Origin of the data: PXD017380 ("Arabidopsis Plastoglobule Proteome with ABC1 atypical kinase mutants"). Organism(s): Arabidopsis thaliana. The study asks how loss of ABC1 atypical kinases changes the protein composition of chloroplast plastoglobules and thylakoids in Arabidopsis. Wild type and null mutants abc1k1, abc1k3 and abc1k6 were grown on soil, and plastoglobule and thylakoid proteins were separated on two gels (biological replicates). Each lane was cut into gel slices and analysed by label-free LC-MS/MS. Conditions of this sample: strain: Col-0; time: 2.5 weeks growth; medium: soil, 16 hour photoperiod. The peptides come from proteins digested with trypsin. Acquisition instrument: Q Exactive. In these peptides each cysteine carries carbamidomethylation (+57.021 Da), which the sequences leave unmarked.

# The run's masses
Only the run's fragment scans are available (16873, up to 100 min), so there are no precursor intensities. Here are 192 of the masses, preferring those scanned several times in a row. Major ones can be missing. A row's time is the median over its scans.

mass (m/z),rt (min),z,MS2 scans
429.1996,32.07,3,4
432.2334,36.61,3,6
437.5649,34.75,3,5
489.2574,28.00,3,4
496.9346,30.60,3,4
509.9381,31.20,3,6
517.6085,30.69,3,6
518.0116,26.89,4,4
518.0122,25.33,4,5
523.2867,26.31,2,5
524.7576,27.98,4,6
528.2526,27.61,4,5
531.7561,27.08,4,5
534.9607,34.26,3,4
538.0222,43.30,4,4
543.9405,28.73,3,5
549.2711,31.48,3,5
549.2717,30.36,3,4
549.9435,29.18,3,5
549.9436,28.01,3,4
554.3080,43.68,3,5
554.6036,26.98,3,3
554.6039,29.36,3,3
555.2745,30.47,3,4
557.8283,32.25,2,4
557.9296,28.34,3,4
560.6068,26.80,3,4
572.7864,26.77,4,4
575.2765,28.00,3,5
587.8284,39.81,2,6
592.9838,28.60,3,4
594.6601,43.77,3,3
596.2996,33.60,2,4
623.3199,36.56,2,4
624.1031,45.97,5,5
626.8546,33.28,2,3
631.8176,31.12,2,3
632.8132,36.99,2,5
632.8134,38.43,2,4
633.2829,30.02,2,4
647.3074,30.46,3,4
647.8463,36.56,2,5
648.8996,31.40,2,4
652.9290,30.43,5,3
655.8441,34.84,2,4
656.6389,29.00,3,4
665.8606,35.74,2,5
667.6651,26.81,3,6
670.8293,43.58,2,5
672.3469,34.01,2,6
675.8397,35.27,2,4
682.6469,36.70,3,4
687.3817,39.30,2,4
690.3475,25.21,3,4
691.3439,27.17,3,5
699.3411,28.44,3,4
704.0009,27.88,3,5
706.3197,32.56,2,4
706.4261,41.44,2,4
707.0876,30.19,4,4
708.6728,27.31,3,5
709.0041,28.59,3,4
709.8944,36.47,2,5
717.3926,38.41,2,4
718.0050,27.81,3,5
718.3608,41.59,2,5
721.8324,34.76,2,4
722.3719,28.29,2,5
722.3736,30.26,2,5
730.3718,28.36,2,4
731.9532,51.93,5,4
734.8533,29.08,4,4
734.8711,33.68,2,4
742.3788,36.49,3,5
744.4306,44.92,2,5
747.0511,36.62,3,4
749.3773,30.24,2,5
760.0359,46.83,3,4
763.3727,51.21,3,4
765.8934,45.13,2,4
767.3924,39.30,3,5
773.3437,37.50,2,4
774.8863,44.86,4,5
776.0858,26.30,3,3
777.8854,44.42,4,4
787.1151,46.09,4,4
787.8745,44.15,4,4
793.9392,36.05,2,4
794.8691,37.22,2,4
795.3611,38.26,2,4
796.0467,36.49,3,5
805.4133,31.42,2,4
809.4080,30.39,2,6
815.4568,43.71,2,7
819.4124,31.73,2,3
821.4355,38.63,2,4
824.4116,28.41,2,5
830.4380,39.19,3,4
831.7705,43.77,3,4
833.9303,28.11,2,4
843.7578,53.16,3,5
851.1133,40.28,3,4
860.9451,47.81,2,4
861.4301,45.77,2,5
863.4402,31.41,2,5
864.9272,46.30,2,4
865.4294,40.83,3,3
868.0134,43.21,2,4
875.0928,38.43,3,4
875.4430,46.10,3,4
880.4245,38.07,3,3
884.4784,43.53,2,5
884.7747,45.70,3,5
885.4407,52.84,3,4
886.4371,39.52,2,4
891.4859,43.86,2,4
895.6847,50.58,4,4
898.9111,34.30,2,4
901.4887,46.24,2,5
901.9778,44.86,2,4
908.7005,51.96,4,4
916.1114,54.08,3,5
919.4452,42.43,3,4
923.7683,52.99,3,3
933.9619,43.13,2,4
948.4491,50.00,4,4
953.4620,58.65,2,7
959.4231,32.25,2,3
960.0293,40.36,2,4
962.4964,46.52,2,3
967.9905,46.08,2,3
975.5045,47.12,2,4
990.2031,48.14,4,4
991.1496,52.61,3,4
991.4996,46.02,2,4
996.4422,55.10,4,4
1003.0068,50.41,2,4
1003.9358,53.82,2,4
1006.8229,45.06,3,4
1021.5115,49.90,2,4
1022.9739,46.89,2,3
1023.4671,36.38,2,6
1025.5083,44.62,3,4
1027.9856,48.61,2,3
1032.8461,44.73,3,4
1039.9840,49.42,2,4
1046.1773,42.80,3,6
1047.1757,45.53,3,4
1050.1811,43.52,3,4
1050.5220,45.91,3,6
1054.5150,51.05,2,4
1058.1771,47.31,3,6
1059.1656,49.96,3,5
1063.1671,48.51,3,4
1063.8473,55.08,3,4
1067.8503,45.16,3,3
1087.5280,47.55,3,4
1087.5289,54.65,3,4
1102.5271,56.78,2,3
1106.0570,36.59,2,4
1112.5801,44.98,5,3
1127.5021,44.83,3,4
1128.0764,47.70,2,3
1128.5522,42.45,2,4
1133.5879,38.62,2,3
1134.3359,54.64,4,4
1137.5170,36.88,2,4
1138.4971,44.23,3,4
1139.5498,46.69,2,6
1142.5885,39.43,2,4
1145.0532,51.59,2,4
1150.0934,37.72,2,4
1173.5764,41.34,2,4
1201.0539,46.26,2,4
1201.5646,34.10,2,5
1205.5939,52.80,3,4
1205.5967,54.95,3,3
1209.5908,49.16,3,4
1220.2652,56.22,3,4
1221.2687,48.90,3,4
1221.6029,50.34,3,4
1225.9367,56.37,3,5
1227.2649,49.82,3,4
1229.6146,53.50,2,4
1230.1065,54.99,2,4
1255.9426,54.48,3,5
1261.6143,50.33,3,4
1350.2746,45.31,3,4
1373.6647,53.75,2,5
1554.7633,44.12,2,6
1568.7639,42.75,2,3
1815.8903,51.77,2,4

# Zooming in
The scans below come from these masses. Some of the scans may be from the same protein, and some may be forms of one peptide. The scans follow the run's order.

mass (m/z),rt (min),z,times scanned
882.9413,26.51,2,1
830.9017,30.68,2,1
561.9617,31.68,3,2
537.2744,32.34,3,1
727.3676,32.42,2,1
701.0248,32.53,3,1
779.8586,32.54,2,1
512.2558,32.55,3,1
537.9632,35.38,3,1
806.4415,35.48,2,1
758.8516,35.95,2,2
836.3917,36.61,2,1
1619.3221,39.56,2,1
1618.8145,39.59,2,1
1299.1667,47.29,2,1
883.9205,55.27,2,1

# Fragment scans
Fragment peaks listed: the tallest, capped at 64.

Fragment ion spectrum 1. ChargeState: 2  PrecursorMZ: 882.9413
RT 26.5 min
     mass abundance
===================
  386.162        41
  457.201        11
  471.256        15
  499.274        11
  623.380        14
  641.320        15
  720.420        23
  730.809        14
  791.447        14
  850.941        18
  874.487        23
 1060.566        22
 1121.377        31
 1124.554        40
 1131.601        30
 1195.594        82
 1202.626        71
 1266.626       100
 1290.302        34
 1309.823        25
Possible peptides:
- AAQDIAAADM[+15.9949]APTHPIR (probable)
Ion assignments: 1266.626 y12, 1195.594 y11, 1202.626 y12-CH4SO, 386.162 b4, 1124.554 y10, 720.420 y6, 874.487 y8-CH4SO, 850.941 precursor-CH4SO²⁺, 641.320 b7, 791.447 y7

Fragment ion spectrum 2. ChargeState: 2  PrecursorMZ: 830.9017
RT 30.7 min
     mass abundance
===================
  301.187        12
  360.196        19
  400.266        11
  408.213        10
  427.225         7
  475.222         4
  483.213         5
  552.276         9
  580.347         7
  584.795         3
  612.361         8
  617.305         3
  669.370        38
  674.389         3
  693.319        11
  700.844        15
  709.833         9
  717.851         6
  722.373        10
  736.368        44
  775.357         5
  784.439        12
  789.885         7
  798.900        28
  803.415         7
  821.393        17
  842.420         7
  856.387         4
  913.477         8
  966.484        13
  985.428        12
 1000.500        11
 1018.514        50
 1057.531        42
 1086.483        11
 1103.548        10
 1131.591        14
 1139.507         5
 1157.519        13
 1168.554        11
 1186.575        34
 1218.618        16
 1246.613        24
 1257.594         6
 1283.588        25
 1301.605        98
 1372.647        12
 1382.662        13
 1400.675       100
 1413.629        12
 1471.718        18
Possible peptides:
- M[+15.9949]IVDEGSEGFGFTKK (confident)
Ion assignments: 1400.675 y13, 1301.605 y12, 1057.531 y10, 1186.575 y11, 798.900 precursor-CH4SO²⁺, 1283.588 y12-H2O, 360.196 b3, 700.844 y13²⁺, 1382.662 y13-H2O, 784.439 y7, 1000.500 y9, 1168.554 y11-H2O, 913.477 y8, 580.347 y5, 475.222 b4

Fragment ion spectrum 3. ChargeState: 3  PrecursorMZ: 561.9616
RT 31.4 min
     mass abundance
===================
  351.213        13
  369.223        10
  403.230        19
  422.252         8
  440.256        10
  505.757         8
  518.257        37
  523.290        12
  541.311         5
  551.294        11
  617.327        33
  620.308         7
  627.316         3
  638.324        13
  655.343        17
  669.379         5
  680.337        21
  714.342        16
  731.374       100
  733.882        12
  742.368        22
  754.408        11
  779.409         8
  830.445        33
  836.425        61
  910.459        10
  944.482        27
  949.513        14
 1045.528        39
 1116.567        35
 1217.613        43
Possible peptides:
- AQPGLTATNVNVDEVR (confident)
Ion assignments: 731.374 y6, 836.425 b9-H2O, 1217.613 y11, 1045.528 y9, 518.257 y4, 1116.567 y10, 617.327 y5, 830.445 y7, 944.482 y8, 403.230 y3, 714.342 y6-NH3, 733.882 y14-H2O²⁺

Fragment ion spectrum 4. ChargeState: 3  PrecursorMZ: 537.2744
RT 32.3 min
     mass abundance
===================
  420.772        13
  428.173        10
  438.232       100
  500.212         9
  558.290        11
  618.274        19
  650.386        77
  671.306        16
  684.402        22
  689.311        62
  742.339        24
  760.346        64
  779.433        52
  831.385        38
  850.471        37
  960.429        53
Possible peptides:
- DSGKTEAAAEIVFSGK (probable)
Ion assignments: 438.232 y4, 650.386 y6, 760.346 b8, 689.311 b7, 960.429 b10, 779.433 y7, 831.385 b9, 850.471 y8, 742.339 b8-H2O, 618.274 b6, 671.306 b7-H2O

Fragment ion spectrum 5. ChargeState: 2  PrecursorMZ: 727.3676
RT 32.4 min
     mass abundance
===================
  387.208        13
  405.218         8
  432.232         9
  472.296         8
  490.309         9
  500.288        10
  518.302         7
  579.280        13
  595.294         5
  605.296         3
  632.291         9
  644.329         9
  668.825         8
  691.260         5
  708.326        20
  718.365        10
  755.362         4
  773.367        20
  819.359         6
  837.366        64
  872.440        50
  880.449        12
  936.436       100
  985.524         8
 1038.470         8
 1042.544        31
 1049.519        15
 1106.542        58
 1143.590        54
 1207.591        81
Possible peptides:
- VFTGIVEEM[+15.9949]GEVK (confident)
Ion assignments: 936.436 y8, 1207.591 y11, 837.366 y7, 1106.542 y10, 1143.590 y11-CH4SO, 872.440 y8-CH4SO, 1042.544 y10-CH4SO, 708.326 y6, 773.367 y7-CH4SO, 1049.519 y9, 387.208 b4-H2O, 579.280 y5, 500.288 b5-H2O, 718.365 precursor-H2O²⁺, 644.329 y6-CH4SO, 668.825 y12-H2O²⁺, 405.218 b4, 985.524 y9-CH4SO, 518.302 b5, 819.359 y7-H2O, 595.294 y11-H2O²⁺

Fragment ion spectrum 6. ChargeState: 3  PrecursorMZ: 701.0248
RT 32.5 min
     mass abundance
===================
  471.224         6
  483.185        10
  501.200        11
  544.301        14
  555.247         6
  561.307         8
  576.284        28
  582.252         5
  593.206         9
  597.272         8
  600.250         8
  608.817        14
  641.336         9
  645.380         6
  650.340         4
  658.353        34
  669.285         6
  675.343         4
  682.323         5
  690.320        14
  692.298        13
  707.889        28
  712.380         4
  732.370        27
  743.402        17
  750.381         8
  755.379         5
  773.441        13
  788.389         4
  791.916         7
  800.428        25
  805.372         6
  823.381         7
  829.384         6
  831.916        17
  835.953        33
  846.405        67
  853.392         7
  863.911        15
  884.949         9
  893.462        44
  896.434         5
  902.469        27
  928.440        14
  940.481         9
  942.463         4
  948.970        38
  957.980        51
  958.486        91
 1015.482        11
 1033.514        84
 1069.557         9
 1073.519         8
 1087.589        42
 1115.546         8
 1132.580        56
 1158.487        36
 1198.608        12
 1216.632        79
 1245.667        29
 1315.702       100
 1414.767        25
Possible peptides:
- SVEDANAVVEKLNGNTVEGR (confident)
Ion assignments: 1315.702 y12, 958.486 y18²⁺ iso1, 1216.632 y11, 846.405 y8, 957.980 y18²⁺, 893.462 y17²⁺, 1087.589 y10, 948.970 y18-H2O²⁺, 658.353 y12²⁺, 835.953 y16²⁺, 707.889 y13²⁺, 732.370 y7, 800.428 y15²⁺, 1414.767 y13, 743.402 y14²⁺, 608.817 y11²⁺, 544.301 y10²⁺, 884.949 y17-NH3²⁺, 561.307 y5, 791.916 y15-NH3²⁺, 669.285 b7-H2O, 829.384 y8-NH3, 942.463 y9-NH3, 675.343 y6

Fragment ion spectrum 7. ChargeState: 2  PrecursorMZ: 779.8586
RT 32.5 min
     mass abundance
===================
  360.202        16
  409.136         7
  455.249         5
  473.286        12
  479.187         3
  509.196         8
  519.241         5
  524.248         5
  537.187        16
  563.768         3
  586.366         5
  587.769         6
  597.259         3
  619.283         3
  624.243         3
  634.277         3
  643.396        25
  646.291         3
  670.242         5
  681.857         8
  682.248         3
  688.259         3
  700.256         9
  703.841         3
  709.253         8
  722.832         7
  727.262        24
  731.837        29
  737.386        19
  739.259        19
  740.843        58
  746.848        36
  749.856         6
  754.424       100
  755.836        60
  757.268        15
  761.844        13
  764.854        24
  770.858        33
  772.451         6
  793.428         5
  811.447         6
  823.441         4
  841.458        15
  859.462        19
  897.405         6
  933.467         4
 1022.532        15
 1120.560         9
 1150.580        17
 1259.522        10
Possible peptides:
- SPAEGAYSEGLLNAR and an aluminium ion in place of three protons (+23.958 Da), position not fixed by the fragments (probable)
Ion assignments: 754.424 y7-H2O, 770.858 precursor-H2O²⁺, 643.396 y6, 859.462 y8, 1150.580 y11, 360.202 y3, 537.187 b6, 1022.532 y9, 841.458 y8-H2O, 473.286 y4, 700.256 b7, 509.196 a6, 409.136 b4, 772.451 y7, 586.366 y5, 682.248 b7-H2O

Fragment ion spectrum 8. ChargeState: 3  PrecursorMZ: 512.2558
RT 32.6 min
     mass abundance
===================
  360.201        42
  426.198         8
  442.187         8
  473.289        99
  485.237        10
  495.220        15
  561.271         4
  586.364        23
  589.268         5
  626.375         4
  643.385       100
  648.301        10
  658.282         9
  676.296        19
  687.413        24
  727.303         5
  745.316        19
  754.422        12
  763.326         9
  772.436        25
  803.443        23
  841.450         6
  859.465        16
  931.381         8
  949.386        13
Against scan 7, the neutral mass is about 23.96 Da lighter. Shared peaks include that scan's y3, y4, y5, y6, y7 and y8. Moved by the same mass: scan 7's b7 to 676.296.
Possible peptides:
- SPAEGAYSEGLLNAR (confident)
Ion assignments: 643.385 y6, 473.289 y4, 360.201 y3, 772.436 y7, 586.364 y5, 676.296 b7, 745.316 b8-H2O, 859.465 y8, 495.220 b6-H2O, 949.386 b10, 754.422 y7-H2O, 648.301 a7, 763.326 b8, 658.282 b7-H2O, 442.187 b5, 931.381 b10-H2O, 426.198 PAEGA internal, 841.450 y8-H2O

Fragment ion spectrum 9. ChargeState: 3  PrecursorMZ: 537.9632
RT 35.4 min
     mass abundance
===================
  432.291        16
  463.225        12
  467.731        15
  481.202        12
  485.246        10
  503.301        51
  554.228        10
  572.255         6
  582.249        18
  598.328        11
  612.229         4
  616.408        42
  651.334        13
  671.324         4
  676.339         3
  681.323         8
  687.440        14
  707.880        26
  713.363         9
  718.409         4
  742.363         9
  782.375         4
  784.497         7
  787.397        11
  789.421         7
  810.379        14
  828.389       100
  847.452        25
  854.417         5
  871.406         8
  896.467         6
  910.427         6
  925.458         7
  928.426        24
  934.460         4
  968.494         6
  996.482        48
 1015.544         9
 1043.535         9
Possible peptides:
- FVTHIDDPAIAALTK (probable)
Ion assignments: 828.389 b7, 996.482 b9, 616.408 y6, 687.440 y7, 810.379 b7-H2O, 463.225 b8²⁺, 481.202 HIDD internal, 598.328 b5, 485.246 b4, 713.363 b6, 784.497 y8, 925.458 b8

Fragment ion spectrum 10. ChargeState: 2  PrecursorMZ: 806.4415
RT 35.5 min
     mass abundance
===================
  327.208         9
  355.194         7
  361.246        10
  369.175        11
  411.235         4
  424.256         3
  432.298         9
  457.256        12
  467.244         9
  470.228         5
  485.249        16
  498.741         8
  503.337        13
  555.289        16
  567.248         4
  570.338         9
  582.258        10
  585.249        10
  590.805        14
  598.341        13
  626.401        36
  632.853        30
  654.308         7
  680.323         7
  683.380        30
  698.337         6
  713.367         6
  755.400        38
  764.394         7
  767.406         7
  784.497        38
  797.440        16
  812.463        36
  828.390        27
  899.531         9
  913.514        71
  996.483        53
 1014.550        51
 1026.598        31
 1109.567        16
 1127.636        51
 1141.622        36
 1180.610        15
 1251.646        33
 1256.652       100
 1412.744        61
Same neutral mass as scan 9, in a different charge state and at about the same time. The peaks in common include that scan's b4, b5, b6, b7, b9 and y8.
Possible peptides:
- FVTHIDDPAIAALTK (confident)
Ion assignments: 996.483 b9, 1127.636 y11, 1014.550 y10, 784.497 y8, 1251.646 b12, 632.853 y12²⁺, 683.380 y13²⁺, 828.390 b7, 1109.567 b10, 555.289 b10²⁺, 797.440 precursor-H2O²⁺, 485.249 b4, 1180.610 b11, 590.805 b11²⁺, 598.341 b5, 457.256 a4, 361.246 y3, 467.244 b4-H2O, 899.531 y9, 498.741 b9²⁺, 713.367 b6, 424.256 PAIAA internal

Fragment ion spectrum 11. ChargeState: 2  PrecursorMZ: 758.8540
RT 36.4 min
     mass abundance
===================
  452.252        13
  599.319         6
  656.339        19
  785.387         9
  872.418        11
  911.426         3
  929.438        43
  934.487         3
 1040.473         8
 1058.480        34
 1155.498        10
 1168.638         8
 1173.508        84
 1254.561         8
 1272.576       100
Possible peptides:
- MIVDEGSEGFGFTK (confident)
Ion assignments: 1272.576 y12, 1173.508 y11, 929.438 y9, 1058.480 y10, 656.339 y6, 452.252 y4, 872.418 y8, 1155.498 y11-H2O, 785.387 y7, 1040.473 y10-H2O, 1254.561 y12-H2O, 599.319 y5, 911.426 y9-H2O

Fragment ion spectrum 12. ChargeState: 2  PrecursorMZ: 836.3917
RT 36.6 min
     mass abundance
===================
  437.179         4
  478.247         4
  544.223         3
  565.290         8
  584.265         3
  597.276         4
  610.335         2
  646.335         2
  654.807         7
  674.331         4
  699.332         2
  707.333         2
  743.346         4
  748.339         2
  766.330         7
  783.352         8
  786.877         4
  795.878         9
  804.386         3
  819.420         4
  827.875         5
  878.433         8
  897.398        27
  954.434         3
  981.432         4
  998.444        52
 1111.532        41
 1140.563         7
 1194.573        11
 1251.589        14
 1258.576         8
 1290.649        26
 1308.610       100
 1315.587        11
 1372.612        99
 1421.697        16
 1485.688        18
Possible peptides:
- WLGGM[+15.9949]LTNW[+31.9898]STTEK (probable)
Ion assignments: 1308.610 y12-CH4SO, 1372.612 y12, 998.444 y8, 1111.532 y9, 897.398 y7, 1485.688 y13, 1421.697 y13-CH4SO, 1251.589 y11-CH4SO, 1194.573 y10-CH4SO, 1315.587 y11, 783.352 y6, 1258.576 y10, 565.290 y5, 766.330 y6-NH3, 827.875 precursor-NH3²⁺, 743.346 y13²⁺, 981.432 y8-NH3, 674.331 b6, 478.247 y4, 804.386 precursor-CH4SO²⁺, 610.335 b6-CH4SO

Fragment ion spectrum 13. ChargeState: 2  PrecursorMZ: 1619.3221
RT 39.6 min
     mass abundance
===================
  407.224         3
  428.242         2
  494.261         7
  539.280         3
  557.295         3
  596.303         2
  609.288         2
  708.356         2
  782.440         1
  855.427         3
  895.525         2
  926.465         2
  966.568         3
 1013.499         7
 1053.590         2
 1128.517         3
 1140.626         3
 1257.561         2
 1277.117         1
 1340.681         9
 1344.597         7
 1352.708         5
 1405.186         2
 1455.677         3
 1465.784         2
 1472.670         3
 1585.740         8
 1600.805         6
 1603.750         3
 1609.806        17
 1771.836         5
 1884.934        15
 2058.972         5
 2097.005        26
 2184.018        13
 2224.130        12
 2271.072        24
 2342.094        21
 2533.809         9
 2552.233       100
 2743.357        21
Possible peptides:
- VNITEKPIASSPDLSVLQSEDSAFVDSPYK at M+1 (confident)
Ion assignments: 2552.233 y24, 2097.005 y19, 2271.072 y21, 2743.357 b26, 2342.094 y22, 1609.806 precursor-H2O²⁺, 1884.934 y17, 2184.018 y20, 2224.130 b21, 1340.681 y25²⁺, 1585.740 y14, 1013.499 y9, 1344.597 y12, 494.261 y4, 1771.836 y16, 1352.708 b13, 407.224 y3, 557.295 b5, 855.427 y7, 966.568 b9, 1472.670 y13, 539.280 b5-H2O, 1128.517 y10, 1140.626 b11, 1405.186 y26²⁺, 428.242 b4, 708.356 y6, 1465.784 b14, 609.288 y5, 1257.561 y11, 895.525 b8, 1053.590 b10, 926.465 y8, 782.440 b7

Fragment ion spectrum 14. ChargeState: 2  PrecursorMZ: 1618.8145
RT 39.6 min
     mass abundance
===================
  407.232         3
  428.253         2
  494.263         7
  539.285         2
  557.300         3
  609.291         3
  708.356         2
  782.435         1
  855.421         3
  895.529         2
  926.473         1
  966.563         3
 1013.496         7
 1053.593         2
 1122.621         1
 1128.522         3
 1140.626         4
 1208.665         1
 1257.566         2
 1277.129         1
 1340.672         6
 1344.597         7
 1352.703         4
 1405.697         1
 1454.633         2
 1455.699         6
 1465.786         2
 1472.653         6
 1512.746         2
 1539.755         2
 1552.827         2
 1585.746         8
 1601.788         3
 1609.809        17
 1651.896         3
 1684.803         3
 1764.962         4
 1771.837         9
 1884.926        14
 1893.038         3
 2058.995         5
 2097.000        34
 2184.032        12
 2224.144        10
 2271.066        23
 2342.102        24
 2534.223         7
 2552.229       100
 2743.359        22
Possible peptides:
- VNITEKPIASSPDLSVLQSEDSAFVDSPYK (confident)
Ion assignments: 2552.229 y24, 2097.000 y19, 2342.102 y22, 2271.066 y21, 2743.359 b26, 1609.809 precursor-H2O²⁺, 1884.926 y17, 2184.032 y20, 2224.144 b21, 1771.837 y16, 1585.746 y14, 2534.223 y24-H2O, 1344.597 y12, 1013.496 y9, 494.263 y4, 1340.672 y25²⁺, 1455.699 y27²⁺, 1472.653 y13, 1764.962 b17, 1352.703 b13, 1140.626 b11, 407.232 y3, 609.291 y5, 1893.038 b18, 1684.803 y15, 855.421 y7, 1128.522 y10, 1651.896 b16, 966.563 b9, 557.300 b5, 1465.786 b14, 539.285 b5-H2O, 1454.633 y13-H2O, 1257.566 y11, 895.529 b8, 708.356 y6, 1552.827 b15, 428.253 b4, 1053.593 b10, 782.435 b7, 1122.621 b11-H2O, 926.473 y8

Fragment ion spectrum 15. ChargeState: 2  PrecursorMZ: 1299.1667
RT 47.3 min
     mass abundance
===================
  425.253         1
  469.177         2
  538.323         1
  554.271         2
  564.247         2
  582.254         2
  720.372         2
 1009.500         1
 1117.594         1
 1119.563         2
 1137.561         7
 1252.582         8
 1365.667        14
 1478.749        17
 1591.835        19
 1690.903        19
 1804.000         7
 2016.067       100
Possible peptides:
- YM[+15.9949]TGLPDIVIILDQQEEYTALR (probable)
Ion assignments: 2016.067 y17, 1591.835 y13, 1690.903 y14, 1478.749 y12, 1365.667 y11, 1252.582 y10, 1804.000 y15, 1137.561 y9, 582.254 b5, 469.177 b4, 564.247 b5-H2O, 538.323 PDIVI internal, 1009.500 y8

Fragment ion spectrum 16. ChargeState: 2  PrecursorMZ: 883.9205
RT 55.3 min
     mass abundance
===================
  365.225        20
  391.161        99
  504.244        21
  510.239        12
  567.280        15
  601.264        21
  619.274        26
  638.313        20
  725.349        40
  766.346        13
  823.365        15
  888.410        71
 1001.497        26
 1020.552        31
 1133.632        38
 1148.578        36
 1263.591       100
Possible peptides:
- [+27.9949]-GTGFLDFLYSASDAFK (likely)
- GT[+27.9949]GFLDFLYSASDAFK (unlikely)
Ion assignments for the first candidate: 1263.591 y11, 391.161 b4, 888.410 y8, 725.349 y7, 1148.578 y10, 619.274 b6, 1001.497 y9, 601.264 b6-H2O, 504.244 b5, 638.313 y6, 365.225 y3, 567.280 y5, 766.346 b7

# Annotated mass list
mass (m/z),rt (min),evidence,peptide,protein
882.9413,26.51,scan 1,AAQDIAAADM[+15.9949]APTHPIR,GRF6
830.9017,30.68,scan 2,M[+15.9949]IVDEGSEGFGFTKK,hypothetical protein (A0A654EN28)
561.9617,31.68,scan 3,AQPGLTATNVNVDEVR,hypothetical protein (A0A654EN28)
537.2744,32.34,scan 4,DSGKTEAAAEIVFSGK,hypothetical protein (A0A654EN28)
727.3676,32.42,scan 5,VFTGIVEEM[+15.9949]GEVK,Riboflavin synthase (A0A7G2E9R5)
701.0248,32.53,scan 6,SVEDANAVVEKLNGNTVEGR,Clustered mitochondria protein homolog (A0A7G2EQQ3)
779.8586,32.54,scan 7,SPAEGAYSEGLLNAR with an aluminium ion in place of three protons (+23.958 Da) (unlocalised),hypothetical protein (A0A654EN28)
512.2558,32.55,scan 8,SPAEGAYSEGLLNAR,hypothetical protein (A0A654EN28)
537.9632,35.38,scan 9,FVTHIDDPAIAALTK,Methyltransferase type 11 domain-containing protein (A0A178UTX2)
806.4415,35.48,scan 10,FVTHIDDPAIAALTK,Methyltransferase type 11 domain-containing protein (A0A178UTX2)
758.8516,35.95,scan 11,MIVDEGSEGFGFTK,hypothetical protein (A0A654EN28)
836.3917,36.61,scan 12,WLGGM[+15.9949]LTNW[+31.9898]STTEK,rps2
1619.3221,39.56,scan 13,VNITEKPIASSPDLSVLQSEDSAFVDSPYK at M+1,Clustered mitochondria protein homolog (A0A7G2EQQ3)
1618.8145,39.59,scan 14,VNITEKPIASSPDLSVLQSEDSAFVDSPYK,Clustered mitochondria protein homolog (A0A7G2EQQ3)
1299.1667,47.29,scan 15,YM[+15.9949]TGLPDIVIILDQQEEYTALR,rps2
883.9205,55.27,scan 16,[+27.9949]-GTGFLDFLYSASDAFK (site uncertain),hypothetical protein (A0A654EN28)

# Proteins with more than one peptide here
- Scans 2, 3, 4, 7, 8, 11 and 16: 6 peptides of hypothetical protein (AN1_LOCUS6189, A0A654EN28). These scans cover residues 121-135, 196-242 and 272-287 of its 287 residues.
- Scans 6, 13 and 14: 2 peptides of Clustered mitochondria protein homolog (AT9943_LOCUS13402, A0A7G2EQQ3). These scans cover residues 1507-1526 and 1530-1559 of its 1634 residues.
- Scans 12 and 15: 2 peptides of Small ribosomal subunit protein uS2c (rps2, A0A7G2FND8). These scans cover residues 100-113 and 157-178 of its 319 residues.